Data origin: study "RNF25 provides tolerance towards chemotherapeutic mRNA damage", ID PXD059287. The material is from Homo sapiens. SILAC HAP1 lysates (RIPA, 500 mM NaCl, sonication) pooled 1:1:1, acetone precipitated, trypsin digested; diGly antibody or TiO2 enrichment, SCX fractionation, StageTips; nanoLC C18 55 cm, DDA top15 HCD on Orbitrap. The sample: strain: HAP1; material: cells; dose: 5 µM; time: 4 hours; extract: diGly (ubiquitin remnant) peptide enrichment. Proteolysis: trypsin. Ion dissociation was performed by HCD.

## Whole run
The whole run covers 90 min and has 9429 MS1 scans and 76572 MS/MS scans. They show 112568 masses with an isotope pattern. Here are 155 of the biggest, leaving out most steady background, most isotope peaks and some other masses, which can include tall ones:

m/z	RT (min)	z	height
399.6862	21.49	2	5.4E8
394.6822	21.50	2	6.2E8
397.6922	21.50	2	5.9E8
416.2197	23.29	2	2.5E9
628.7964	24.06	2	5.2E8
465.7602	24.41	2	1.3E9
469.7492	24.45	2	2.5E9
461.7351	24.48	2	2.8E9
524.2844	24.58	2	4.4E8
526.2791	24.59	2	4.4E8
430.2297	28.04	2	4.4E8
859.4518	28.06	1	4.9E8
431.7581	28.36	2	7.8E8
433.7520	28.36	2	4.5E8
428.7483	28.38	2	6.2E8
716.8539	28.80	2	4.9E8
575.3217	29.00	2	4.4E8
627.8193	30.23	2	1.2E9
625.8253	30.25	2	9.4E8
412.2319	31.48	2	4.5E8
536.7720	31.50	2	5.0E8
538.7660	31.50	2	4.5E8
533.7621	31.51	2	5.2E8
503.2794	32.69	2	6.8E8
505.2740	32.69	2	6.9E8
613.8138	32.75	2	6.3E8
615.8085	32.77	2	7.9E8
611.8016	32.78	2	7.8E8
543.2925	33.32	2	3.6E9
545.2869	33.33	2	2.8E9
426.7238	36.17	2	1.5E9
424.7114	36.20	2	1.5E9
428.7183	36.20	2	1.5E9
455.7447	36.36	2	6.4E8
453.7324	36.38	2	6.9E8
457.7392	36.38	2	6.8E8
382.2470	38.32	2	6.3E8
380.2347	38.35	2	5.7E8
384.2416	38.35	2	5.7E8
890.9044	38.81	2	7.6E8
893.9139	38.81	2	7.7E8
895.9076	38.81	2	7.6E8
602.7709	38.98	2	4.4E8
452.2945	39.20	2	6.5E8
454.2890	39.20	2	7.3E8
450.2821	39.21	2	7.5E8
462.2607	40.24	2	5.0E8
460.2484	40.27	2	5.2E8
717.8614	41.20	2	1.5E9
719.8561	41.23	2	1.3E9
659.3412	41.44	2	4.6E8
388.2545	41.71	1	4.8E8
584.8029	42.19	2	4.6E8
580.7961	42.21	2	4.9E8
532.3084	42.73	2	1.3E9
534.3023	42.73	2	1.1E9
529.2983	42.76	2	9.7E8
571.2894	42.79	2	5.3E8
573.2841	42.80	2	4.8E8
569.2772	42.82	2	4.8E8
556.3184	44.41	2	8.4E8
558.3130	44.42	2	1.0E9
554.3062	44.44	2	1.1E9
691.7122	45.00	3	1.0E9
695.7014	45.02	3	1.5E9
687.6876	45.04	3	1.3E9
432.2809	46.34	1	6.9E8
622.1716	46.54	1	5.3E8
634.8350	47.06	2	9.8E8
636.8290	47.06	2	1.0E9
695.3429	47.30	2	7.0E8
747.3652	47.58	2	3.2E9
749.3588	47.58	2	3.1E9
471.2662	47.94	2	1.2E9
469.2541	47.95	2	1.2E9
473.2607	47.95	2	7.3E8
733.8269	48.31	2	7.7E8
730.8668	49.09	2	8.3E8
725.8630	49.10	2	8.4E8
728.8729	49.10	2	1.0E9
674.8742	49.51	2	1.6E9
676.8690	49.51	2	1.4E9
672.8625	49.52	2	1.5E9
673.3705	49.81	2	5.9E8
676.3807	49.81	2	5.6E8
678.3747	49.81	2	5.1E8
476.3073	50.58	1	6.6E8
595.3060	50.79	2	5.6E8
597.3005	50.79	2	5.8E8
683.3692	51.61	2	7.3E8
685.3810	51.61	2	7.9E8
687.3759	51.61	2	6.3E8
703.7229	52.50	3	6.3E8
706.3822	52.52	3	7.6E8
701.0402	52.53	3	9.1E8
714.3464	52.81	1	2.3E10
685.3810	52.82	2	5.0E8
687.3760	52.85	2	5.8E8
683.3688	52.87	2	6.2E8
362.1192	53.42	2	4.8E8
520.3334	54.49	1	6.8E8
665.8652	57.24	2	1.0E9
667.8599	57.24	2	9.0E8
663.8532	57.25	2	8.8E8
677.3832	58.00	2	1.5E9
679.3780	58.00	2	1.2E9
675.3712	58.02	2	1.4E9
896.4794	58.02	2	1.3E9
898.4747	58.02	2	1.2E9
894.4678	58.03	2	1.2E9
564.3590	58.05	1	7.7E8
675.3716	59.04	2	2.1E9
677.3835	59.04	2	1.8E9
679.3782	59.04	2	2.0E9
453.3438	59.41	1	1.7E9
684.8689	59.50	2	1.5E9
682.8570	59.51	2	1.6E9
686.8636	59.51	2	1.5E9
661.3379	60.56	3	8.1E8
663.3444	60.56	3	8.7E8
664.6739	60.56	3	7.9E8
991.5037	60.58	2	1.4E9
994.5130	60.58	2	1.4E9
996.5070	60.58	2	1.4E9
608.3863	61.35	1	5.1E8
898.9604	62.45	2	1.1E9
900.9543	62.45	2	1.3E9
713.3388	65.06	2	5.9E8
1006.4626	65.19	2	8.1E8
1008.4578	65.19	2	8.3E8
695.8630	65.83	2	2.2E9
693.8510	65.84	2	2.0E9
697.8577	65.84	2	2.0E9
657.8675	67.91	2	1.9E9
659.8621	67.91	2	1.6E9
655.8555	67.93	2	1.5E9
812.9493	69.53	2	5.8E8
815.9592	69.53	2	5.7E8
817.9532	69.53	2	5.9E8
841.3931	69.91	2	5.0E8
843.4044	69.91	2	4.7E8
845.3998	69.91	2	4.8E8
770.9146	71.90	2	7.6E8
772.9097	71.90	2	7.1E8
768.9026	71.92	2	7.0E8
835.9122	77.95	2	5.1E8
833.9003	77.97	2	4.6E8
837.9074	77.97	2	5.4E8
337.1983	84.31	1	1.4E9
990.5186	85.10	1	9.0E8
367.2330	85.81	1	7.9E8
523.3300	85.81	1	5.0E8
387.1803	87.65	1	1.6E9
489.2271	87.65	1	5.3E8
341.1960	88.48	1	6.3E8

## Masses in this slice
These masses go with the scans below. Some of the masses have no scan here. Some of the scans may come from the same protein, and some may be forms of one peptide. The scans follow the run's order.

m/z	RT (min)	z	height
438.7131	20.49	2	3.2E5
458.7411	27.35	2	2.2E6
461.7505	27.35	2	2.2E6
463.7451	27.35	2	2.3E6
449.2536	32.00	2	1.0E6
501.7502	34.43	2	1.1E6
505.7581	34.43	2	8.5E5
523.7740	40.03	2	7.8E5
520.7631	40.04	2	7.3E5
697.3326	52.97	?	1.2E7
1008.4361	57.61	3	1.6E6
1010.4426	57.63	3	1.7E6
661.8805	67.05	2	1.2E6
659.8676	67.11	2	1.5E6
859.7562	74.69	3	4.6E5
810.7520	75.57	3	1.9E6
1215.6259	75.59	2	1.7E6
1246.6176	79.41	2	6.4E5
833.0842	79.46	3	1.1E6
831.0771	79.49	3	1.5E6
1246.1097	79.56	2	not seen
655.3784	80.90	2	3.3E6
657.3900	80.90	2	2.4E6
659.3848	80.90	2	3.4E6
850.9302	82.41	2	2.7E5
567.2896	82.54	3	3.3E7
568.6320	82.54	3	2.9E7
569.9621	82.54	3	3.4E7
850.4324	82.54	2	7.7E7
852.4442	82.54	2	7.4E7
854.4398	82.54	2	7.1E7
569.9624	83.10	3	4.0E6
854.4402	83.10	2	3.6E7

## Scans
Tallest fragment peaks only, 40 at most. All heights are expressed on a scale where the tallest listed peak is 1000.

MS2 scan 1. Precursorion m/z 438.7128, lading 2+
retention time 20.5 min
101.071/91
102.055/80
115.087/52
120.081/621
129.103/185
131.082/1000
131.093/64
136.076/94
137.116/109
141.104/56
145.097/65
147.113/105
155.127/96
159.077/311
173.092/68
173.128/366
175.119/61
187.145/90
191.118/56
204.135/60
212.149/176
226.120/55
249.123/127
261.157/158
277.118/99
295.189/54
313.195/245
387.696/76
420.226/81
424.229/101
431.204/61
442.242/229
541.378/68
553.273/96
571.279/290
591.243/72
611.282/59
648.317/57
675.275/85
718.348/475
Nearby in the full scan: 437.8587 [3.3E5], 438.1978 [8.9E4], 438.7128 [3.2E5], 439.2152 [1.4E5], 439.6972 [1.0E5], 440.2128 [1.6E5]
Candidate: SAFEETGK(+8.01) (prob. 99%)
Fragment annotation: 131.082 (a2) | 120.081 (imm(F)) | 718.348 (y6) | 159.077 (b2) | 571.279 (y5) | 313.195 (y3) | 442.242 (y4) | 212.149 (y2) | 249.123 (int. FE-CO) | 137.116 (y1-H2O) | 424.229 (y4-H2O) | 277.118 (int. FE) | 155.127 (y1) | 553.273 (y5-H2O) | 102.055 (imm(E)) | 295.189 (y3-H2O)

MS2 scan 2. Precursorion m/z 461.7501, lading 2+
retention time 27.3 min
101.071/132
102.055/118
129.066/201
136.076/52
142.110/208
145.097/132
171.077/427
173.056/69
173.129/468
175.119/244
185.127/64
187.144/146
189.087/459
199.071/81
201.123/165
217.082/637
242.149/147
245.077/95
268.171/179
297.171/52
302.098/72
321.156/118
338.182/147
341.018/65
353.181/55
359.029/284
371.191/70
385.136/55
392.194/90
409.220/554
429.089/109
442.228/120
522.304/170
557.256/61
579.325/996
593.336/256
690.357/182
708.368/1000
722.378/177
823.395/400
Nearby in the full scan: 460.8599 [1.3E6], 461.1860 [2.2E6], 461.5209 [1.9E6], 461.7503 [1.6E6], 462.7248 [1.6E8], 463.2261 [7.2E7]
Candidate: TVEPLDSR(+6.02) (prob. 45%)
Fragment annotation: 173.129 (a2) | 593.336 (y5) | 268.171 (y2) | 722.378 (y6) | 201.123 (b2) | 102.055 (imm(E)) | 353.181 (y6-NH3²⁺) | 297.171 (y5²⁺)

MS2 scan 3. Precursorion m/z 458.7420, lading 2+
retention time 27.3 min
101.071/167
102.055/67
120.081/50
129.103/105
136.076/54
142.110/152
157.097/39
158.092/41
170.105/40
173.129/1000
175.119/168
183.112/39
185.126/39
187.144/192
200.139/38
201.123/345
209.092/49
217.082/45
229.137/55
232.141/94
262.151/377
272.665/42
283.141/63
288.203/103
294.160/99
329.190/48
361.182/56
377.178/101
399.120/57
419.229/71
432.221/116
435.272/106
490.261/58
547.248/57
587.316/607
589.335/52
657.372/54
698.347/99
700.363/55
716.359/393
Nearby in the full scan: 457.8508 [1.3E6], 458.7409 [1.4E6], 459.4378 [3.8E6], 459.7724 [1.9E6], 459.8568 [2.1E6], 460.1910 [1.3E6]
Candidate: TVEPLDSR (prob. 99%)
Fragment annotation: 173.129 (a2) | 587.316 (y5) | 716.359 (y6) | 262.151 (y2) | 201.123 (b2) | 175.119 (y1) | 377.178 (y3) | 698.347 (y6-H2O) | 294.160 (y5²⁺) | 102.055 (imm(E)) | 490.261 (y4) | 158.092 (y1-NH3) | 183.112 (b2-H2O)

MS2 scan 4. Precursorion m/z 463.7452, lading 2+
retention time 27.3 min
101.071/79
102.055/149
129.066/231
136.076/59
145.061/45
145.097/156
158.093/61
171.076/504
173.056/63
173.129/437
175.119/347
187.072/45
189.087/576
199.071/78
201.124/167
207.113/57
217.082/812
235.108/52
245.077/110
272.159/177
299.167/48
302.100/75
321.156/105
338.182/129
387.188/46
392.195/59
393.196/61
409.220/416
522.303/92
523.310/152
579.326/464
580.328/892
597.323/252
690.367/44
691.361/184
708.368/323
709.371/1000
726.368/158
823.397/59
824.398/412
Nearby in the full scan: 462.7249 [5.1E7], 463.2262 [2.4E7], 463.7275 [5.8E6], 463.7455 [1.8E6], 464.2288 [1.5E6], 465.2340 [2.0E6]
Relative to scan 3, this peptide measures about 10.01 Da heavier. Recurring here: scan 3's b2. Shifted by that mass, divided by the ion's charge: that scan's y2 to 272.159, y3 to 387.188, y5 to 597.323, y5²⁺ to 299.167, y6 to 726.368.
Candidate: TVEPLDSR(+10.01) (prob. 65%)
Fragment annotation: 173.129 (a2) | 597.323 (y5) | 272.159 (y2) | 201.124 (b2) | 726.368 (y6) | 102.055 (imm(E)) | 299.167 (y5²⁺) | 387.188 (y3)

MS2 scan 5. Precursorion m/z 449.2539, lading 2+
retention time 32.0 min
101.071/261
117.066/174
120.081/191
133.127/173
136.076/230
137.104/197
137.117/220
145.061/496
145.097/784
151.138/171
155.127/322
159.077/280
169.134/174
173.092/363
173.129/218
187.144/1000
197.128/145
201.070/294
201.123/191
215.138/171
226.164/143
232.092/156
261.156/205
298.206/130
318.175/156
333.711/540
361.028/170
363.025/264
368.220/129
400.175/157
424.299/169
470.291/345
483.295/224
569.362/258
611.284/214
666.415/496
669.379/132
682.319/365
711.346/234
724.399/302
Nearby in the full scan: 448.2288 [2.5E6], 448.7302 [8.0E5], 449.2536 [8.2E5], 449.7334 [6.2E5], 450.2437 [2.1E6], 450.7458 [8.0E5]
Candidate: SGSPVATFK(+4.03) (prob. 99%)
Fragment annotation: 333.711 (y6²⁺) | 145.061 (b2) | 666.415 (y6) | 470.291 (y4) | 569.362 (y5) | 120.081 (imm(F)) | 117.066 (a2) | 133.127 (y1-H2O) | 151.138 (y1) | 232.092 (b3) | 298.206 (y2) | 368.220 (y7-H2O²⁺)

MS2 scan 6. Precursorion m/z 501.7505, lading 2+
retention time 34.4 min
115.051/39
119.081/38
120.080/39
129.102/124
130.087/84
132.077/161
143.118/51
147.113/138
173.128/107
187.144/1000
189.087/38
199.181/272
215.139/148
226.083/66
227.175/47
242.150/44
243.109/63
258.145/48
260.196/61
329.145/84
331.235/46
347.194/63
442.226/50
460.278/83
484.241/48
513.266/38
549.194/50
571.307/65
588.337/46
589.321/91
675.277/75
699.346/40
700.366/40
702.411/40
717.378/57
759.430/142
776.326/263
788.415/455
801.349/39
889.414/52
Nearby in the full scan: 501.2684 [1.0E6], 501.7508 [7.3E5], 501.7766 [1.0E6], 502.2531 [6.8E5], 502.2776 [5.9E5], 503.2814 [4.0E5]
Candidate: LLTGDC[+125.0477]QK (prob. 90%)
Fragment annotation: 199.181 (a2) | 776.326 (y6) | 147.113 (y1) | 129.102 (y1-H2O) | 130.087 (y1-NH3) | 675.277 (y5) | 889.414 (y7) | 258.145 (y2-NH3) | 227.175 (b2)
Probably co-isolated: TIAEQLAEK (2+, m/z 501.78): 215.139 (b2) | 347.194 (y3) | 460.278 (y4) | 588.337 (y5) | 717.378 (y6) | 788.415 (y7)

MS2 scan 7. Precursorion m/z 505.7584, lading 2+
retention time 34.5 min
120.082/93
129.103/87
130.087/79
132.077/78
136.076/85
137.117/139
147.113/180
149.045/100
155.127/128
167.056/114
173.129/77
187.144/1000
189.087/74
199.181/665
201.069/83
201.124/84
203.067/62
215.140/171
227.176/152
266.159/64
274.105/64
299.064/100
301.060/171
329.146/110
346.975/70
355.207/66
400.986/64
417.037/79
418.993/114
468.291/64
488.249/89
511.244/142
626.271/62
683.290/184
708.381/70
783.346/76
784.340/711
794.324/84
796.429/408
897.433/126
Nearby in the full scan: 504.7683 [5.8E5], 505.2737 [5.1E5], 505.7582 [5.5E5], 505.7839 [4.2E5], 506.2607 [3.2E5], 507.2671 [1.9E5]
Relative to scan 6, the neutral mass is about 8.02 Da heavier. The peaks in common include scan 6's b2. Shifted by that mass: scan 6's y1 to 155.127, y5 to 683.290, y6 to 784.340, y7 to 897.433.
Candidate: LLTGDC[+125.0477]QK[+8.0142] (prob. 90%)
Fragment annotation: 784.340 (y6) | 199.181 (a2) | 683.290 (y5) | 227.176 (b2) | 511.244 (y3) | 137.117 (y1-H2O) | 155.127 (y1) | 897.433 (y7) | 266.159 (y2-NH3) | 274.105 (int. TGD) | 626.271 (y4)

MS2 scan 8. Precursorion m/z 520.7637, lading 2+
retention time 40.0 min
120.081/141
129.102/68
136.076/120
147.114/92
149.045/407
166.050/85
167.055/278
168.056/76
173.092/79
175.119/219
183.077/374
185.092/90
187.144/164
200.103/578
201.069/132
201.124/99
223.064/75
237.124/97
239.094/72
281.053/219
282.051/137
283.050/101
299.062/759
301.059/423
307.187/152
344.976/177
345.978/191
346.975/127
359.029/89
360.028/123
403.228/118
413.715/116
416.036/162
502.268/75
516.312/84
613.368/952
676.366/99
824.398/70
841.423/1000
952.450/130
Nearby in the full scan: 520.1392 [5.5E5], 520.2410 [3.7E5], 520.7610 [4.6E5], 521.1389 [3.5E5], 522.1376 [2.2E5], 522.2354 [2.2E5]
Candidate: AQC[+125.0477]PIVER (prob. 90%)
Fragment annotation: 841.423 (y6) | 613.368 (y5) | 200.103 (b2) | 183.077 (b2-NH3) | 175.119 (y1) | 307.187 (y5²⁺) | 952.450 (y7-NH3) | 403.228 (y3) | 516.312 (y4) | 824.398 (y6-NH3)

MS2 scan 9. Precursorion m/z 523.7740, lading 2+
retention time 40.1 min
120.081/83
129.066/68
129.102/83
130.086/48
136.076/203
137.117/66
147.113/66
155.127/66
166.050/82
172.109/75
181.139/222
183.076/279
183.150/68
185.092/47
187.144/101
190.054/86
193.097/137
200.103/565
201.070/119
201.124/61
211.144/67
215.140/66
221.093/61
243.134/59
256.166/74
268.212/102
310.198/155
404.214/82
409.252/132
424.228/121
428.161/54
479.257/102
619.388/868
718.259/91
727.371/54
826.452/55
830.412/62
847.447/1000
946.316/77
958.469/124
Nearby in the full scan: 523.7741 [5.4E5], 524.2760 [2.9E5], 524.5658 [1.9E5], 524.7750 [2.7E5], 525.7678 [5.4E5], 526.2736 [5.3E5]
Relative to scan 8, this peptide measures about 6.02 Da heavier. Recurring here: scan 8's b2. Shifted by that mass, divided by the ion's charge: that scan's y1 to 181.139, y3 to 409.252, y5 to 619.388, y5²⁺ to 310.198, y6 to 847.447.
Candidate: AQC[+125.0477]PIVER[+6.0201] (prob. 70%)
Fragment annotation: 847.447 (y6) | 619.388 (y5) | 200.103 (b2) | 183.076 (b2-NH3) | 181.139 (y1) | 310.198 (y5²⁺) | 409.252 (y3) | 958.469 (y7-NH3) | 424.228 (y6²⁺) | 172.109 (a2) | 183.150 (int. PI-CO) | 211.144 (int. PI) | 830.412 (y6-NH3) | 428.161 (b3)

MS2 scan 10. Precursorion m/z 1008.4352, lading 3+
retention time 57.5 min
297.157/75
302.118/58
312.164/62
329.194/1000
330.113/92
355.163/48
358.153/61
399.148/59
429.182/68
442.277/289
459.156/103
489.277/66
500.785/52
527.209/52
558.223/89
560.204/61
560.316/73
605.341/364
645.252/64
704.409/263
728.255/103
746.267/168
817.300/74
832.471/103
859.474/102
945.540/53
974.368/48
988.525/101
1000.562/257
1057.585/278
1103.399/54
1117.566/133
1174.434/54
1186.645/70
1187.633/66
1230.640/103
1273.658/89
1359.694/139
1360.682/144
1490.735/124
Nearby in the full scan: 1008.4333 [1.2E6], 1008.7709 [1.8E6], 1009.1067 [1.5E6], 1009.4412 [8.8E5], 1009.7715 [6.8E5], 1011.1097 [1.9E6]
Candidate: TC[+125.0477]ETGEPMEAESGDTSSEGPAQVYLPGR (prob. 90%)
Fragment annotation: 329.194 (y3) | 605.341 (y5) | 442.277 (y4) | 1057.585 (y10) | 704.409 (y6) | 1000.562 (y9) | 746.267 (b6) | 1360.682 (y13) | 832.471 (y7) | 459.156 (b3) | 728.255 (b6-H2O) | 330.113 (b2) | 558.223 (int. PMEAE) | 1273.658 (y12) | 297.157 (int. PAQ) | 1186.645 (y11) | 429.182 (int. PMEA) | 312.164 (y3-NH3) | 560.204 (b4) | 302.118 (a2) | 1103.399 (b9) | 1174.434 (b10) | 500.785 (y9²⁺) | 974.368 (b8) | 355.163 (int. EGPA)

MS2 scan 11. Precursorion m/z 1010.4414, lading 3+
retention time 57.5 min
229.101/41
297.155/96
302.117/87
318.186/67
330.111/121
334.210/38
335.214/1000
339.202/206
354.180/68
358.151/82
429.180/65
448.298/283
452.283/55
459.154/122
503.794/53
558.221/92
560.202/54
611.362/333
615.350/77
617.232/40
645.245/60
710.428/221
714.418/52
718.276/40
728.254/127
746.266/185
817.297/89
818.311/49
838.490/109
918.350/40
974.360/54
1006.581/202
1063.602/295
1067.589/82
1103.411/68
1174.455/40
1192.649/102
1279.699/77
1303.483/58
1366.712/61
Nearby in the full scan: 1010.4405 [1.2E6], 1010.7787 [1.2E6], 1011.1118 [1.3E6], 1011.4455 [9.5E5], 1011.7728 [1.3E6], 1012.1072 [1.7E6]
Relative to scan 10, this peptide measures about 6.02 Da heavier. Shared peaks include scan 10's b2, b3, b4, b6, b8, b9 and b10. Shifted by that mass: scan 10's y3 to 335.214, y4 to 448.298, y5 to 611.362, y6 to 710.428, y7 to 838.490.
Candidate: TC[+125.0477]ETGEPMEAESGDTSSEGPAQVYLPGR[+6.0201] (prob. 90%)
Fragment annotation: 335.214 (y3) | 611.362 (y5) | 1063.602 (y10) | 448.298 (y4) | 710.428 (y6) | 1006.581 (y9) | 746.266 (b6) | 728.254 (b6-H2O) | 459.154 (b3) | 330.111 (b2) | 838.490 (y7) | 1192.649 (y11) | 297.155 (int. PAQ) | 558.221 (int. PMEAE) | 302.117 (a2) | 1103.411 (b9) | 354.180 (int. GPAQ) | 318.186 (y3-NH3) | 429.180 (int. PMEA) | 1366.712 (y13) | 1303.483 (b11) | 560.202 (b4) | 974.360 (b8) | 503.794 (y9²⁺) | 229.101 (int. PM) | 1174.455 (b10) | 617.232 (b5) | 718.276 (a6)

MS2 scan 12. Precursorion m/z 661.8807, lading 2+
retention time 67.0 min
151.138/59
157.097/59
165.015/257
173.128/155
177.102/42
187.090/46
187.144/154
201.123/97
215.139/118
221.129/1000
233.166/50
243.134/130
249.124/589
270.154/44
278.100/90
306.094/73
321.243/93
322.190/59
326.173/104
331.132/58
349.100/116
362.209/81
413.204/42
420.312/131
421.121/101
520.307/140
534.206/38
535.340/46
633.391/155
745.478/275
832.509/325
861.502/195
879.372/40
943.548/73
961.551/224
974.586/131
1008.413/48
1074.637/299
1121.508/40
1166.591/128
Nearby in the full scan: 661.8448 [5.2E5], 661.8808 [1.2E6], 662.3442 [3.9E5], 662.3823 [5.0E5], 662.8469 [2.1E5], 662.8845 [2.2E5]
Candidate: TFLESPLDVGIK(+4.03) (prob. 99%)
Fragment annotation: 221.129 (a2) | 249.124 (b2) | 832.509 (y8) | 1074.637 (y10) | 745.478 (y7) | 961.551 (y9) | 420.312 (y4) | 243.134 (int. LE) | 215.139 (int. LE-CO) | 326.173 (int. PLD) | 321.243 (y3) | 362.209 (b3) | 943.548 (y9-H2O) | 151.138 (y1) | 157.097 (int. VG) | 535.340 (y5) | 413.204 (int. SPLD)

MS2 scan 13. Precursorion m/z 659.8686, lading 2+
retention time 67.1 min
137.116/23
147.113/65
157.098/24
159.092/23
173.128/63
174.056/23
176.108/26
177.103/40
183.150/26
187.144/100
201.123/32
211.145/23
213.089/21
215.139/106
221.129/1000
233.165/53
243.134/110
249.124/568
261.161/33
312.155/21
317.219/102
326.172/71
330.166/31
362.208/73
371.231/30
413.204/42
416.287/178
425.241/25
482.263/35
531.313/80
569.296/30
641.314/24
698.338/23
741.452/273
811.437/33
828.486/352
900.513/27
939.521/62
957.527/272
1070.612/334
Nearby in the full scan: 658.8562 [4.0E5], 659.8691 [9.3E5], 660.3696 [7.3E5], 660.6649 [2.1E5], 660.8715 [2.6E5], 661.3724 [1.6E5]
Relative to scan 12, the neutral mass is about 4.02 Da lighter. Recurring here: scan 12's b2 and b3. Moved by the same mass: scan 12's y1 to 147.113, y3 to 317.219, y4 to 416.287, y5 to 531.313, y7 to 741.452.
Candidate: TFLESPLDVGIK (prob. 99%)
Fragment annotation: 221.129 (a2) | 249.124 (b2) | 828.486 (y8) | 1070.612 (y10) | 741.452 (y7) | 957.527 (y9) | 416.287 (y4) | 243.134 (int. LE) | 215.139 (int. LE-CO) | 317.219 (y3) | 531.313 (y5) | 362.208 (b3) | 326.172 (int. PLD) | 147.113 (y1) | 939.521 (y9-H2O) | 233.165 (int. FL-CO) | 413.204 (int. SPLD) | 482.263 (int. PLDVG) | 261.161 (int. FL) | 330.166 (int. LES) | 371.231 (y7²⁺) | 183.150 (int. PL-CO) | 425.241 (int. PLDV) | 157.098 (int. VG) | 211.145 (int. PL) | 312.155 (int. LES-H2O)

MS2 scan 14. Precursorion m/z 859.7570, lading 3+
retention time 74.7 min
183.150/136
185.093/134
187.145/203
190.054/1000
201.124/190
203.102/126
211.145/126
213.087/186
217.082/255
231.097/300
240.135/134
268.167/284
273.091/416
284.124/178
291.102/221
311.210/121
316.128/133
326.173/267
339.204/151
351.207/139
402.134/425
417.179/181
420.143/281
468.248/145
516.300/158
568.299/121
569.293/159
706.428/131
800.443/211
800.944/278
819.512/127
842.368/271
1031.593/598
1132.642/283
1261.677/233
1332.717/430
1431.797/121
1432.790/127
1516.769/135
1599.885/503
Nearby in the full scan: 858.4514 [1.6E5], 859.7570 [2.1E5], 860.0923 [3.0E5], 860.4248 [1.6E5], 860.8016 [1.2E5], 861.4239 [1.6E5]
Candidate: (+42.01)-M(+15.99)TEWETAAPAVAETPDIK(+114.04)LFGK (prob. 99%)
Fragment annotation: 190.054 (b1) | 1031.593 (y8) | 1599.885 (y14) | 1332.717 (y11) | 402.134 (b3-H2O) | 273.091 (b2-H2O) | 231.097 (int. TE) | 268.167 (int. PAV) | 1132.642 (y9) | 420.143 (b3) | 800.944 (y14²⁺ 13C) | 326.173 (int. PDI) | 1261.677 (y10) | 291.102 (b2) | 800.443 (y14²⁺) | 213.087 (int. PD) | 417.179 (int. TEW) | 569.293 (int. PAVAET) | 516.300 (y8²⁺) | 339.204 (int. APAV) | 468.248 (int. PAVAE) | 351.207 (y3) | 185.093 (int. PD-CO) | 240.135 (int. AAP) | 316.128 (int. EW) | 706.428 (y5) | 1432.790 (y12 13C) | 819.512 (y6) | 203.102 (int. TE-CO) | 1431.797 (y12)

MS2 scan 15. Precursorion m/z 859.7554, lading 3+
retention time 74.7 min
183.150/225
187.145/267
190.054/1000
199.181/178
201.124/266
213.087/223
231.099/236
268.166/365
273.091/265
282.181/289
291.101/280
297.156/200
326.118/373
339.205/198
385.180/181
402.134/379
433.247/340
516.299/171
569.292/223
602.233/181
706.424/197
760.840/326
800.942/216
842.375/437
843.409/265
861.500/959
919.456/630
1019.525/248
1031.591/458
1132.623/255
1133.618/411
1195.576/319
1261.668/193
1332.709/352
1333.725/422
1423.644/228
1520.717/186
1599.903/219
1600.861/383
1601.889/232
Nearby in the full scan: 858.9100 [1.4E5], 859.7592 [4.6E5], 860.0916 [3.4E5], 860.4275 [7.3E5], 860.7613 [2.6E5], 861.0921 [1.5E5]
Candidate: (+42.01)-M(+15.99)TEWETAAPAVAETPDIKLFGK(+114.04) (prob. 50%); or (+42.01)-M(+15.99)TEWETAAPAVAETPDIK(+114.04)LFGK (prob. 40%)
Localization is not certain.
Fragment annotation (first sequence): 190.054 (b1) | 1031.591 (y8) | 402.134 (b3-H2O) | 268.166 (int. PAV) | 1332.709 (y11) | 291.101 (b2) | 273.091 (b2-H2O) | 1132.623 (y9) | 569.292 (int. PAVAET) | 339.205 (int. APAV) | 706.424 (y5) | 1261.668 (y10) | 516.299 (y8²⁺)

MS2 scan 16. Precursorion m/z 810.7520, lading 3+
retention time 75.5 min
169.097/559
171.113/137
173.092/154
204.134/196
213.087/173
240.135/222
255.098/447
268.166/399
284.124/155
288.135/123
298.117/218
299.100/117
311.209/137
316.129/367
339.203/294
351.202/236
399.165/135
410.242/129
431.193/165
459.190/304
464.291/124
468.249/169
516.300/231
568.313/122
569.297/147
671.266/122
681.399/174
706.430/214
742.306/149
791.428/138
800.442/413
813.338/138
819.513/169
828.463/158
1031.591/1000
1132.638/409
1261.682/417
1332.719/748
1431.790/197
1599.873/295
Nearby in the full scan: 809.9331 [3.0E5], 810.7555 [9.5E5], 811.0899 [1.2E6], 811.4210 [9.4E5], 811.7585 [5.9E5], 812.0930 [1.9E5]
Against scan 14, this peptide measures about 147.01 Da lighter. Shared peaks include that scan's y8, y8²⁺, y9, y10, y11, y12, y14 and y14²⁺.
Candidate: (+42.01)-TEWETAAPAVAETPDIK(+114.04)LFGK (prob. 90%)
Fragment annotation: 1031.591 (y8) | 1332.719 (y11) | 169.097 (int. AP) | 255.098 (b2-H2O) | 1261.682 (y10) | 800.442 (y14²⁺) | 1132.638 (y9) | 268.166 (int. PAV) | 316.129 (int. EW) | 459.190 (b3) | 1599.873 (y14) | 339.203 (int. APAV) | 351.202 (y3) | 516.300 (y8²⁺) | 240.135 (int. AAP) | 298.117 (int. EW-H2O) | 706.430 (y5) | 1431.790 (y12) | 204.134 (y2) | 681.399 (int. PDIK(+114.04)L) | 213.087 (int. PD) | 819.513 (y6) | 468.249 (int. PAVAE) | 431.193 (a3) | 828.463 (int. PDIK(+114.04)LF) | 173.092 (int. TA) | 742.306 (b6-H2O) | 569.297 (int. PAVAET) | 791.428 (y14-H2O²⁺) | 813.338 (b7-H2O) | 171.113 (int. AV) | 464.291 (y4) | 288.135 (int. EW-CO) | 568.313 (int. PDIK(+114.04)) | 671.266 (b5-H2O)

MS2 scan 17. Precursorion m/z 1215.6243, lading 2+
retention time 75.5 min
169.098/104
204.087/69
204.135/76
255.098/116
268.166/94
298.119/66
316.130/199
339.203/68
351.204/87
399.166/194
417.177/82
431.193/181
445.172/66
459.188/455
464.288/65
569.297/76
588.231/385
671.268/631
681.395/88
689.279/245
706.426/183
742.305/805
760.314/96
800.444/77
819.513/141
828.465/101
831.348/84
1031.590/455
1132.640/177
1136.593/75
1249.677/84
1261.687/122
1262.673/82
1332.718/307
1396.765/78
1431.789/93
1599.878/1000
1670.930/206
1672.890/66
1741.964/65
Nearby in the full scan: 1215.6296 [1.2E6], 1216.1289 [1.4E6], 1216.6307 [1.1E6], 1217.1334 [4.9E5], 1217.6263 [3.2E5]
The same neutral mass as scan 16, in a different charge state and at about the same time. Shared peaks include that scan's y6, y8, y9, y10, y11, y12, y14 and y14²⁺.
Candidate: (+42.01)-TEWETAAPAVAETPDIK(+114.04)LFGK (prob. 90%)
Fragment annotation: 1599.878 (y14) | 742.305 (b6-H2O) | 671.268 (b5-H2O) | 1031.590 (y8) | 459.188 (b3) | 588.231 (b4) | 1332.718 (y11) | 689.279 (b5) | 1670.930 (y15) | 316.130 (int. EW) | 399.166 (int. WET-H2O) | 706.426 (y5) | 431.193 (a3) | 1132.640 (y9) | 819.513 (y6) | 1261.687 (y10) | 255.098 (b2-H2O) | 169.098 (int. AP) | 828.465 (int. PDIK(+114.04)LF) | 760.314 (b6) | 268.166 (int. PAV) | 1431.789 (y12) | 681.395 (int. PDIK(+114.04)L) | 351.204 (y3) | 831.348 (b7) | 417.177 (int. WET) | 800.444 (y14²⁺) | 569.297 (int. PAVAET) | 204.135 (y2) | 339.203 (int. APAV) | 445.172 (int. EWE) | 298.119 (int. EW-H2O) | 464.288 (y4) | 1741.964 (y16)

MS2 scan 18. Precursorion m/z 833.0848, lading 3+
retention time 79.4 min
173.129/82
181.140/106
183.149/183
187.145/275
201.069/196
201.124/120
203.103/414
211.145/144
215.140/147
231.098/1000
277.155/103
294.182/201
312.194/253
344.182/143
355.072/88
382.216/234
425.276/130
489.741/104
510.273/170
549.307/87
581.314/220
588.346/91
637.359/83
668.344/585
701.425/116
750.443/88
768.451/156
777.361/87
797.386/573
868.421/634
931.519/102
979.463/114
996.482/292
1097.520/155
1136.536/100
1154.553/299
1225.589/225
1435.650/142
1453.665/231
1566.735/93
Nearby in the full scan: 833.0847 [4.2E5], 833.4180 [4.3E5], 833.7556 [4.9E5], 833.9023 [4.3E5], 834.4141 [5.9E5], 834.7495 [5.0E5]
Candidate: TELPLTLYLC[+125.0477]AGTQAESAQSNR[+6.0201] (prob. 90%)
Fragment annotation: 231.098 (b2) | 868.421 (y8) | 668.344 (y6) | 797.386 (y7) | 203.103 (a2) | 1154.553 (y11) | 996.482 (y9) | 187.145 (int. LT-CO) | 312.194 (int. PLT) | 382.216 (y3) | 1453.665 (y13) | 1225.589 (y12) | 581.314 (y5) | 294.182 (int. PLT-H2O) | 183.149 (int. LP-CO) | 510.273 (y4) | 768.451 (b7) | 1097.520 (y10) | 215.140 (int. LT) | 211.145 (int. LP) | 344.182 (b3) | 1435.650 (y13-H2O) | 425.276 (int. LPLT) | 701.425 (int. PLTLYL) | 979.463 (y9-NH3) | 181.140 (y1) | 489.741 (y9-H2O²⁺) | 277.155 (int. LY) | 931.519 (b8) | 1136.536 (y11-H2O) | 1566.735 (y14) | 750.443 (b7-H2O) | 637.359 (b6-H2O)

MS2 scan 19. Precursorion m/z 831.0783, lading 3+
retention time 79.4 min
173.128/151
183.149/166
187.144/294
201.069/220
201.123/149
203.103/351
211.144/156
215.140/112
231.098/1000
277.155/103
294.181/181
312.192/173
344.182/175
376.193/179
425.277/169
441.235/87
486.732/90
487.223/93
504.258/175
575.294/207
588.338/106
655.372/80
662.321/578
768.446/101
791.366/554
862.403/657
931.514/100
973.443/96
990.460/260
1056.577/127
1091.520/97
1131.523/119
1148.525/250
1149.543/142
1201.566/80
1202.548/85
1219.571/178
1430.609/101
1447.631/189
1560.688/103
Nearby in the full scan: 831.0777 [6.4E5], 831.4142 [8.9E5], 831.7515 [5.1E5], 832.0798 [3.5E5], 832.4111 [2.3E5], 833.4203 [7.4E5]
Against scan 18, the neutral mass is about 6.02 Da lighter. The peaks in common include that scan's b2, b3, b7 and b8. Shifted by that mass: scan 18's y3 to 376.193, y4 to 504.258, y5 to 575.294, y6 to 662.321, y7 to 791.366.
Candidate: TELPLTLYLC[+125.0477]AGTQAESAQSNR (prob. 90%)
Fragment annotation: 231.098 (b2) | 862.403 (y8) | 662.321 (y6) | 791.366 (y7) | 203.103 (a2) | 187.144 (int. LT-CO) | 990.460 (y9) | 1148.525 (y11) | 575.294 (y5) | 1447.631 (y13) | 294.181 (int. PLT-H2O) | 376.193 (y3) | 1219.571 (y12) | 344.182 (b3) | 504.258 (y4) | 312.192 (int. PLT) | 425.277 (int. LPLT) | 183.149 (int. LP-CO) | 211.144 (int. LP) | 1131.523 (y11-NH3) | 215.140 (int. LT) | 588.338 (int. PLTLY) | 277.155 (int. LY) | 1560.688 (y14) | 768.446 (b7) | 1430.609 (y13-NH3) | 931.514 (b8) | 1091.520 (y10) | 973.443 (y9-NH3) | 487.223 (y4-NH3) | 486.732 (y9-H2O²⁺) | 441.235 (b4) | 1202.548 (y12-NH3) | 1201.566 (y12-H2O) | 655.372 (b6)

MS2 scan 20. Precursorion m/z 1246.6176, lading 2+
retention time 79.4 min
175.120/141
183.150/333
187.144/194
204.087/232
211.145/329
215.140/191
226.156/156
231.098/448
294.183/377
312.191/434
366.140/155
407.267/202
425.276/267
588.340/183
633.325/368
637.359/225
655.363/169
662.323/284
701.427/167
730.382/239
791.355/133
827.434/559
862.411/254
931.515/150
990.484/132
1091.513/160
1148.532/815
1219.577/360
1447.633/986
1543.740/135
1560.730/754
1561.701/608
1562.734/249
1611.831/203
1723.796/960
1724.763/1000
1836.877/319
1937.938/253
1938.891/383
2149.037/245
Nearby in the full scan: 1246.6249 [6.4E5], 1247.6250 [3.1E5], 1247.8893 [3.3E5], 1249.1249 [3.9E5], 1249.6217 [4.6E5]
Candidate: TELPLTLYLC[+125.0477]AGTQAESAQSNR with an M+1 precursor (prob. 90%)
Fragment annotation: 1447.633 (y13) | 1723.796 (y15) | 1148.532 (y11) | 1560.730 (y14) | 231.098 (b2) | 312.191 (int. PLT) | 294.183 (int. PLT-H2O) | 1219.577 (y12) | 183.150 (int. LP-CO) | 211.145 (int. LP) | 1836.877 (y16) | 662.323 (y6) | 425.276 (int. LPLT) | 862.411 (y8) | 1937.938 (y17) | 637.359 (b6-H2O) | 1611.831 (b14-H2O) | 187.144 (int. LT-CO) | 215.140 (int. LT) | 588.340 (int. PLTLY) | 655.363 (b6) | 701.427 (int. PLTLYL) | 1091.513 (y10) | 931.515 (b8) | 175.120 (y1) | 791.355 (y7) | 990.484 (y9)

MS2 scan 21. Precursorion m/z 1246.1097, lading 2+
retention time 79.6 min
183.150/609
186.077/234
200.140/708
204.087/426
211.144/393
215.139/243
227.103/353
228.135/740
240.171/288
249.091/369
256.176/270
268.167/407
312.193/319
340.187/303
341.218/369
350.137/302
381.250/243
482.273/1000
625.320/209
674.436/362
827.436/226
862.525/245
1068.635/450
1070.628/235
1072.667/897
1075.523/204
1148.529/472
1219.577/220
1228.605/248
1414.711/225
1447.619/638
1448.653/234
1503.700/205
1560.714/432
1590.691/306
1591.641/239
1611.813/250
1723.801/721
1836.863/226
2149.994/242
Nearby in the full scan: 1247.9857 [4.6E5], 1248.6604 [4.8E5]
The same neutral mass as scan 19, in a different charge state and at about the same time. The peaks in common include scan 19's y11, y12, y13 and y14.
Candidate: TELPLTLYLC[+125.0477]AGTQAESAQSNR (prob. 90%)
Fragment annotation: 1723.801 (y15) | 1447.619 (y13) | 1148.529 (y11) | 1560.714 (y14) | 1611.813 (b14-H2O) | 1836.863 (y16) | 1219.577 (y12)

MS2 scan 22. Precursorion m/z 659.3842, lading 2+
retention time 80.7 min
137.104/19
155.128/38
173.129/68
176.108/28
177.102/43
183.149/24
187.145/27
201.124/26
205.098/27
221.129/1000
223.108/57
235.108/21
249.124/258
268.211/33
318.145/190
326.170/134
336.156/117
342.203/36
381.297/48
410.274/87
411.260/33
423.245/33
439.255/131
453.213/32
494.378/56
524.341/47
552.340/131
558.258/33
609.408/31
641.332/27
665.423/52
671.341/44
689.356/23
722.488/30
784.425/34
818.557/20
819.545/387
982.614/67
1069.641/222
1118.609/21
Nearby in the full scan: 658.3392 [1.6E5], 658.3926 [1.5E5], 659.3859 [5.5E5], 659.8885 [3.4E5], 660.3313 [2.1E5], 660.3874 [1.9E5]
Candidate: TFSYPLDLLLK(+8.01) (prob. 99%)
Fragment annotation: 221.129 (a2) | 819.545 (y7) | 249.124 (b2) | 1069.641 (y9) | 318.145 (b3-H2O) | 326.170 (int. PLD) | 439.255 (int. PLDL) | 552.340 (int. PLDLL) | 336.156 (b3) | 410.274 (y7²⁺) | 982.614 (y8) | 494.378 (y4) | 665.423 (int. PLDLLL) | 381.297 (y3) | 155.128 (y1) | 342.203 (int. LDL) | 268.211 (y2) | 609.408 (y5) | 722.488 (y6) | 235.108 (int. FS)

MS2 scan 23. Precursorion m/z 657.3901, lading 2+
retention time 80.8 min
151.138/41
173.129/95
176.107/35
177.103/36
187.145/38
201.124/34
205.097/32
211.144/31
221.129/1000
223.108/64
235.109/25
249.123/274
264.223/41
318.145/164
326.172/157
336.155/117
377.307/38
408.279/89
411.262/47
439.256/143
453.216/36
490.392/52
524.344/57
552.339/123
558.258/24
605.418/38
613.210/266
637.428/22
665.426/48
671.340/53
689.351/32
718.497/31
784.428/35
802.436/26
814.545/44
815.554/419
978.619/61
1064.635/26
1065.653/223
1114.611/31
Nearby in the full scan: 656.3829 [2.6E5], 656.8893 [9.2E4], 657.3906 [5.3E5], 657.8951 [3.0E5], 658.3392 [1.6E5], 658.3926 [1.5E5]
Against scan 22, the neutral mass is about 3.99 Da lighter. Recurring here: that scan's b2 and b3. Moved by the same mass: scan 22's y1 to 151.138, y2 to 264.223, y3 to 377.307, y4 to 490.392, y5 to 605.418.
Candidate: TFSYPLDLLLK(+4.03) (prob. 99%)
Fragment annotation: 221.129 (a2) | 815.554 (y7) | 249.123 (b2) | 1065.653 (y9) | 318.145 (b3-H2O) | 326.172 (int. PLD) | 439.256 (int. PLDL) | 552.339 (int. PLDLL) | 336.155 (b3) | 408.279 (y7²⁺) | 978.619 (y8) | 490.392 (y4) | 665.426 (int. PLDLLL) | 264.223 (y2) | 151.138 (y1) | 377.307 (y3) | 605.418 (y5) | 211.144 (int. PL) | 718.497 (y6) | 235.109 (int. FS)

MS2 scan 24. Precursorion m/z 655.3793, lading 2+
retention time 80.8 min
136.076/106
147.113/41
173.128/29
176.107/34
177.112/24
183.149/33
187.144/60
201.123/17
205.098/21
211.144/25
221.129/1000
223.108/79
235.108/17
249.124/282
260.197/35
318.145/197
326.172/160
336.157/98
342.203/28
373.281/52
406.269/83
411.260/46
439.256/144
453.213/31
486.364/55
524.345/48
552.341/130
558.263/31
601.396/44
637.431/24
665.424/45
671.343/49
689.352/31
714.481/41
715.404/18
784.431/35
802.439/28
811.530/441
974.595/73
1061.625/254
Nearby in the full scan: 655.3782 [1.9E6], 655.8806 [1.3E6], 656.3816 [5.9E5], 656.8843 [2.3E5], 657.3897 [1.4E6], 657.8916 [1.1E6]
Against scan 23, the neutral mass is about 4.02 Da lighter. Shared peaks include that scan's b2 and b3. Shifted by that mass: scan 23's y1 to 147.113, y2 to 260.197, y3 to 373.281, y4 to 486.364, y5 to 601.396.
Candidate: TFSYPLDLLLK (prob. 90%)
Fragment annotation: 221.129 (a2) | 811.530 (y7) | 249.124 (b2) | 1061.625 (y9) | 318.145 (b3-H2O) | 326.172 (int. PLD) | 439.256 (int. PLDL) | 552.341 (int. PLDLL) | 136.076 (imm(Y)) | 336.157 (b3) | 406.269 (y7²⁺) | 974.595 (y8) | 486.364 (y4) | 373.281 (y3) | 665.424 (int. PLDLLL) | 601.396 (y5) | 714.481 (y6) | 147.113 (y1) | 260.197 (y2) | 183.149 (int. PL-CO) | 342.203 (int. LDL) | 211.144 (int. PL) | 235.108 (int. FS)

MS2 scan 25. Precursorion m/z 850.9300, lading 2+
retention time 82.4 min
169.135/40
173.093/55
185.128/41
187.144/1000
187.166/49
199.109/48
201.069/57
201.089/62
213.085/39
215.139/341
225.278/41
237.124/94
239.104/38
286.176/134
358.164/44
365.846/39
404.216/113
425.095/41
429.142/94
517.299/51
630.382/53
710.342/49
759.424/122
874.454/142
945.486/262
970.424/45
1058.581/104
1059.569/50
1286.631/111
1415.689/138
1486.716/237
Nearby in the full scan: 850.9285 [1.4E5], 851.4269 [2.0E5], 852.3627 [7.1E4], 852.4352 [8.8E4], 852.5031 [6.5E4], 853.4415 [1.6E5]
Candidate: TIAEC[+125.0477]LADELIN[+0.9840]AAK (prob. 85%)
Fragment annotation: 187.144 (a2) | 215.139 (b2) | 945.486 (y9) | 1486.716 (y13) | 874.454 (y8) | 1415.689 (y12) | 286.176 (b3) | 759.424 (y7) | 404.216 (y4) | 1286.631 (y11) | 1058.581 (y10) | 429.142 (int. AEC[+125.0477]) | 201.089 (int. AE) | 173.093 (int. AE-CO) | 630.382 (y6) | 517.299 (y5) | 358.164 (int. DEL) | 185.128 (int. IA)

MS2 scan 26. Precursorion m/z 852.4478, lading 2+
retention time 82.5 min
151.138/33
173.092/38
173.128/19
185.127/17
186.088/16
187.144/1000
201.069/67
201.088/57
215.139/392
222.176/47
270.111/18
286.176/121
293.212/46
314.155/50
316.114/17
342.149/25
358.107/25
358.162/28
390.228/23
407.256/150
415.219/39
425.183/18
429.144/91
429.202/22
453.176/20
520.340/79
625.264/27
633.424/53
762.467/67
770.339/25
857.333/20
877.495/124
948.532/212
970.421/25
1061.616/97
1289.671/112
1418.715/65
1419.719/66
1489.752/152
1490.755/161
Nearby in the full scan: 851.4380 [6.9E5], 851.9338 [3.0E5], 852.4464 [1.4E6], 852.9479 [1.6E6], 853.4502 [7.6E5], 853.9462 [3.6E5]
Compared with scan 25, this peptide measures about 3.04 Da heavier. Shared peaks include scan 25's b2 and b3. Shifted by that mass: that scan's y4 to 407.256, y5 to 520.340, y6 to 633.424, y7 to 762.467, y8 to 877.495.
Candidate: TIAEC[+125.0477]LADELINAAK[+4.0251] (prob. 90%)
Fragment annotation: 187.144 (a2) | 215.139 (b2) | 948.532 (y9) | 1490.755 (y13 13C) | 1489.752 (y13) | 407.256 (y4) | 877.495 (y8) | 286.176 (b3) | 1289.671 (y11) | 1061.616 (y10) | 429.144 (int. AEC[+125.0477]) | 520.340 (y5) | 762.467 (y7) | 1419.719 (y12 13C) | 1418.715 (y12) | 201.088 (int. AE) | 633.424 (y6) | 314.155 (int. C[+125.0477]L-CO) | 222.176 (y2) | 293.212 (y3) | 415.219 (b4) | 173.092 (int. AE-CO) | 151.138 (y1) | 358.162 (int. DEL) | 625.264 (b5-H2O) | 342.149 (int. C[+125.0477]L) | 358.107 (int. EC[+125.0477]) | 390.228 (y4-NH3) | 316.114 (int. ADE) | 185.127 (int. IA) | 186.088 (int. NA)

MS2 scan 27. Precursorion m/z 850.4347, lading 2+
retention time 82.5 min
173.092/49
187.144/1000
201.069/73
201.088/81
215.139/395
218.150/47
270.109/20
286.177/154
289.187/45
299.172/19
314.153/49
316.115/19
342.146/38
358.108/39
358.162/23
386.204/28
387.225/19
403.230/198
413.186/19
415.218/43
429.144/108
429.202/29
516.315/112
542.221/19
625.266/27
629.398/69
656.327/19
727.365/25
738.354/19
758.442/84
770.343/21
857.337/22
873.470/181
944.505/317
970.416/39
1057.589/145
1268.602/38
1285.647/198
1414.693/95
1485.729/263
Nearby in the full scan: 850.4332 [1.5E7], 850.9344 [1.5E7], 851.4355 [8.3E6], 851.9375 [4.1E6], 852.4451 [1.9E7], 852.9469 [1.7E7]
Against scan 25, the neutral mass is about 0.99 Da lighter. The peaks in common include that scan's b2 and b3. Moved by the same mass: that scan's y4 to 403.230, y5 to 516.315, y6 to 629.398, y7 to 758.442, y8 to 873.470.
Candidate: TIAEC[+125.0477]LADELINAAK (prob. 90%)
Fragment annotation: 187.144 (a2) | 215.139 (b2) | 944.505 (y9) | 1485.729 (y13) | 403.230 (y4) | 1285.647 (y11) | 873.470 (y8) | 286.177 (b3) | 1057.589 (y10) | 516.315 (y5) | 429.144 (int. AEC[+125.0477]) | 1414.693 (y12) | 758.442 (y7) | 201.088 (int. AE) | 629.398 (y6) | 314.153 (int. C[+125.0477]L-CO) | 173.092 (int. AE-CO) | 218.150 (y2) | 289.187 (y3) | 415.218 (b4) | 358.108 (int. EC[+125.0477]) | 342.146 (int. C[+125.0477]L) | 386.204 (y4-NH3) | 625.266 (b5-H2O) | 358.162 (int. DEL) | 413.186 (int. C[+125.0477]LA) | 738.354 (b6-H2O) | 316.115 (int. ADE) | 387.225 (a4) | 299.172 (int. INA)

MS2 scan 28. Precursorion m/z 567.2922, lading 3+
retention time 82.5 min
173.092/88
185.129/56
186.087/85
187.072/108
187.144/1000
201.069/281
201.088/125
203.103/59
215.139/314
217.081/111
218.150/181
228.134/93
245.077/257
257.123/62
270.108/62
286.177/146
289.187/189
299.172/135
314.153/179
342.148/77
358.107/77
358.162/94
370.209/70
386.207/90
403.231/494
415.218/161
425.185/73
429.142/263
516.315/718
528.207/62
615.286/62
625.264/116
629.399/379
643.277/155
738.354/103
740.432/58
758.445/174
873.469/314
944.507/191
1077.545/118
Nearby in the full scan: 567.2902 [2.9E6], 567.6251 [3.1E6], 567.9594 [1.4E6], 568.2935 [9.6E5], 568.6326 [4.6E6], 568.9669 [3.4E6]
The same neutral mass as scan 27, in a different charge state and at about the same time. The peaks in common include scan 27's y2, y3, y4, y5, y6, y7, y8 and y9.
Candidate: TIAEC[+125.0477]LADELINAAK (prob. 90%)
Fragment annotation: 187.144 (a2) | 516.315 (y5) | 403.231 (y4) | 629.399 (y6) | 873.469 (y8) | 215.139 (b2) | 429.142 (int. AEC[+125.0477]) | 245.077 (int. DE) | 944.507 (y9) | 289.187 (y3) | 218.150 (y2) | 314.153 (int. C[+125.0477]L-CO) | 758.445 (y7) | 415.218 (b4) | 643.277 (b5) | 286.177 (b3) | 299.172 (int. INA) | 201.088 (int. AE) | 625.264 (b5-H2O) | 217.081 (int. DE-CO) | 187.072 (int. AD) | 738.354 (b6-H2O) | 358.162 (int. DEL) | 228.134 (int. IN) | 386.207 (y4-NH3) | 173.092 (int. AE-CO) | 186.087 (int. NA) | 358.107 (int. EC[+125.0477]) | 342.148 (int. C[+125.0477]L) | 370.209 (int. INAA) | 257.123 (int. NAA) | 740.432 (y7-H2O) | 185.129 (int. IA)

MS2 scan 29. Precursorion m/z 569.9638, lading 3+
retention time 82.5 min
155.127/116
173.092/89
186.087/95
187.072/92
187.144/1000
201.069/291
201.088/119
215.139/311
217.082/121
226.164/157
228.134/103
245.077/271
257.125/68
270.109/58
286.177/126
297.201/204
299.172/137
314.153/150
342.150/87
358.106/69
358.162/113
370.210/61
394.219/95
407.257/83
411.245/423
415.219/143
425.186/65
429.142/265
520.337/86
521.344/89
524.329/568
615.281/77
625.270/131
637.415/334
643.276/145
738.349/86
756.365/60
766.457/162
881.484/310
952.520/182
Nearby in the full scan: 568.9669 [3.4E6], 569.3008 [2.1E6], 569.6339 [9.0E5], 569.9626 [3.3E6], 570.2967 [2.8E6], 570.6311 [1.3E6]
Compared with scan 27, the neutral mass is about 8.01 Da heavier. Recurring here: scan 27's b2, b3 and b4. Moved by the same mass: scan 27's y2 to 226.164, y3 to 297.201, y4 to 411.245, y5 to 524.329, y6 to 637.415.
Candidate: TIAEC[+125.0477]LADELINAAK[+8.0142] (prob. 90%)
Fragment annotation: 187.144 (a2) | 524.329 (y5) | 411.245 (y4) | 637.415 (y6) | 215.139 (b2) | 881.484 (y8) | 245.077 (int. DE) | 429.142 (int. AEC[+125.0477]) | 297.201 (y3) | 952.520 (y9) | 766.457 (y7) | 226.164 (y2) | 314.153 (int. C[+125.0477]L-CO) | 643.276 (b5) | 415.219 (b4) | 299.172 (int. INA) | 625.270 (b5-H2O) | 286.177 (b3) | 217.082 (int. DE-CO) | 201.088 (int. AE) | 155.127 (y1) | 358.162 (int. DEL) | 228.134 (int. IN) | 394.219 (y4-NH3) | 186.087 (int. NA) | 187.072 (int. AD) | 173.092 (int. AE-CO) | 342.150 (int. C[+125.0477]L) | 738.349 (b6-H2O) | 615.281 (a5) | 358.106 (int. EC[+125.0477]) | 257.125 (int. NAA) | 370.210 (int. INAA) | 756.365 (b6)

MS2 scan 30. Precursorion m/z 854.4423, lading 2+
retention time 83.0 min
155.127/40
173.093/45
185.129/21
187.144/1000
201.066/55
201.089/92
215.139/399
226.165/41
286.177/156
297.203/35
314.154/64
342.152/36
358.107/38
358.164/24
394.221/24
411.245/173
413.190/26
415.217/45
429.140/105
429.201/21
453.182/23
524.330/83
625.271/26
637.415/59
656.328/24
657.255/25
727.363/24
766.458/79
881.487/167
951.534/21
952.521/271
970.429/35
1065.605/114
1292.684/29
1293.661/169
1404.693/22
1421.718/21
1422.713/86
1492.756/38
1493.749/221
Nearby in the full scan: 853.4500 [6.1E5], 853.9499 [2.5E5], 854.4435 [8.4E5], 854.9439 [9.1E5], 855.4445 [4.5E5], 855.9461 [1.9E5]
The same neutral mass as scan 29, at another charge and at about the same time. The peaks in common include scan 29's y2, y3, y4, y5, y6, y7, y8 and y9.
Candidate: TIAEC[+125.0477]LADELINAAK[+8.0142] (prob. 90%)
Fragment annotation: 187.144 (a2) | 215.139 (b2) | 952.521 (y9) | 1493.749 (y13) | 411.245 (y4) | 1293.661 (y11) | 881.487 (y8) | 286.177 (b3) | 1065.605 (y10) | 201.089 (int. AE) | 1422.713 (y12) | 524.330 (y5) | 766.458 (y7) | 314.154 (int. C[+125.0477]L-CO) | 637.415 (y6) | 173.093 (int. AE-CO) | 415.217 (b4) | 226.165 (y2) | 155.127 (y1) | 358.107 (int. EC[+125.0477]) | 342.152 (int. C[+125.0477]L) | 297.203 (y3) | 625.271 (b5-H2O) | 413.190 (int. C[+125.0477]LA) | 358.164 (int. DEL) | 394.221 (y4-NH3) | 1404.693 (y12-H2O) | 185.129 (int. IA) | 429.201 (int. LADE)

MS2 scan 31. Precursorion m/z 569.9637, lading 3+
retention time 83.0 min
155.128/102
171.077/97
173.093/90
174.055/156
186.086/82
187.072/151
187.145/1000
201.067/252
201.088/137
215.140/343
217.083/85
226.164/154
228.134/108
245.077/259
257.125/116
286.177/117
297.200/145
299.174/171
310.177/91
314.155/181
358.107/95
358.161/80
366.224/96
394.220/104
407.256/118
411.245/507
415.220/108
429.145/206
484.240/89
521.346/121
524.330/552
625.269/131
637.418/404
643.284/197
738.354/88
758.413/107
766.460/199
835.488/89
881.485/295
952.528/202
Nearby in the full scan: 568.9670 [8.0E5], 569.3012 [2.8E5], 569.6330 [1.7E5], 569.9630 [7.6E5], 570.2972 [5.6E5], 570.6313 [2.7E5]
The same precursor as scan 29. The peaks in common include scan 29's y2, y3, y4, y5, y6, y7, y8 and y9.
Candidate: TIAEC[+125.0477]LADELINAAK[+8.0142] (prob. 90%)
Fragment annotation: 187.145 (a2) | 524.330 (y5) | 411.245 (y4) | 637.418 (y6) | 215.140 (b2) | 881.485 (y8) | 245.077 (int. DE) | 429.145 (int. AEC[+125.0477]) | 952.528 (y9) | 766.460 (y7) | 643.284 (b5) | 299.174 (int. INA) | 226.164 (y2) | 187.072 (int. AD) | 297.200 (y3) | 201.088 (int. AE) | 625.269 (b5-H2O) | 286.177 (b3) | 257.125 (int. NAA) | 228.134 (int. IN) | 415.220 (b4) | 394.220 (y4-NH3) | 155.128 (y1) | 358.107 (int. EC[+125.0477]) | 173.093 (int. AE-CO) | 738.354 (b6-H2O) | 217.083 (int. DE-CO) | 186.086 (int. NA) | 358.161 (int. DEL)

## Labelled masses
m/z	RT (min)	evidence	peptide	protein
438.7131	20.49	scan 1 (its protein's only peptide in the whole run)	SAFEETGK(+8.01)	CNPY3 (rests on one peptide)
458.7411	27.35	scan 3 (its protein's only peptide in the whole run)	TVEPLDSR	WDR81 (rests on one peptide)
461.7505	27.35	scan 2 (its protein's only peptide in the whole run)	TVEPLDSR(+6.02) (only a guess)	WDR81, if the peptide is right (rests on one peptide)
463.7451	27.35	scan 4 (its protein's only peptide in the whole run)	TVEPLDSR(+10.01) (uncertain)	WDR81, if the peptide is right (rests on one peptide)
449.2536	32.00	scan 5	SGSPVATFK(+4.03)	GRWD1
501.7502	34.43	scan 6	LLTGDC[+125.0477]QK	GRWD1
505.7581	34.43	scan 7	LLTGDC[+125.0477]QK[+8.0142]	GRWD1
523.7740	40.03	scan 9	AQC[+125.0477]PIVER[+6.0201] (uncertain)	RPS5, if the peptide is right
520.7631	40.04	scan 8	AQC[+125.0477]PIVER	RPS5
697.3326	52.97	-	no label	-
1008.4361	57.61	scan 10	TC[+125.0477]ETGEPMEAESGDTSSEGPAQVYLPGR	GRWD1
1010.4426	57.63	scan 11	TC[+125.0477]ETGEPMEAESGDTSSEGPAQVYLPGR[+6.0201]	GRWD1
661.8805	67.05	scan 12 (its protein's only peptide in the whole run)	TFLESPLDVGIK(+4.03)	RAPGEF6 (rests on one peptide)
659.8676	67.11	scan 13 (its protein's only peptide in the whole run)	TFLESPLDVGIK	RAPGEF6 (rests on one peptide)
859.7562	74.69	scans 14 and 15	(+42.01)-M(+15.99)TEWETAAPAVAETPDIK(+114.04)LFGK	RPS5
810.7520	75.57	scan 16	(+42.01)-TEWETAAPAVAETPDIK(+114.04)LFGK	RPS5
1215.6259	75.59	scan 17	(+42.01)-TEWETAAPAVAETPDIK(+114.04)LFGK	RPS5
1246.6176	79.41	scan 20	TELPLTLYLC[+125.0477]AGTQAESAQSNR with an M+1 precursor	GRWD1
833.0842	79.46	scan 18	TELPLTLYLC[+125.0477]AGTQAESAQSNR[+6.0201]	GRWD1
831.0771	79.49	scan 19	TELPLTLYLC[+125.0477]AGTQAESAQSNR	GRWD1
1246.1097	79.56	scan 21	TELPLTLYLC[+125.0477]AGTQAESAQSNR	GRWD1
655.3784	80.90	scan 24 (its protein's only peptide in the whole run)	TFSYPLDLLLK	TRAPPC4 (rests on one peptide)
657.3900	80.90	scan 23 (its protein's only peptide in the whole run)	TFSYPLDLLLK(+4.03)	TRAPPC4 (rests on one peptide)
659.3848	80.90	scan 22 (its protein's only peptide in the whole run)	TFSYPLDLLLK(+8.01)	TRAPPC4 (rests on one peptide)
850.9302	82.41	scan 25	TIAEC[+125.0477]LADELIN[+0.9840]AAK	RPS5
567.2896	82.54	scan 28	TIAEC[+125.0477]LADELINAAK	RPS5
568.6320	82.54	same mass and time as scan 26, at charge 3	TIAEC[+125.0477]LADELINAAK[+4.0251]	RPS5
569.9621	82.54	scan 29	TIAEC[+125.0477]LADELINAAK[+8.0142]	RPS5
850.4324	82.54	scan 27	TIAEC[+125.0477]LADELINAAK	RPS5
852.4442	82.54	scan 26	TIAEC[+125.0477]LADELINAAK[+4.0251]	RPS5
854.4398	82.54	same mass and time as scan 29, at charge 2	TIAEC[+125.0477]LADELINAAK[+8.0142]	RPS5
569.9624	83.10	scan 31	TIAEC[+125.0477]LADELINAAK[+8.0142]	RPS5
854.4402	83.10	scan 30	TIAEC[+125.0477]LADELINAAK[+8.0142]	RPS5

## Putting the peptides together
- Scans 5, 6, 7, 10, 11, 18, 19, 20 and 21: 4 peptides of Glutamate-rich WD repeat-containing protein 1 (GRWD1, Q9BQ67). These scans cover residues 10-37, 81-102, 230-237 and 342-350 of its 446 residues.
- Scans 8, 14, 15, 16, 17, 25, 26, 27, 28, 29, 30 and 31: 4 peptides of Small ribosomal subunit protein uS7 (RPS5, P46782). These scans cover residues 1-22, 64-71 and 168-182 of its 204 residues. Scan 9 may belong here too.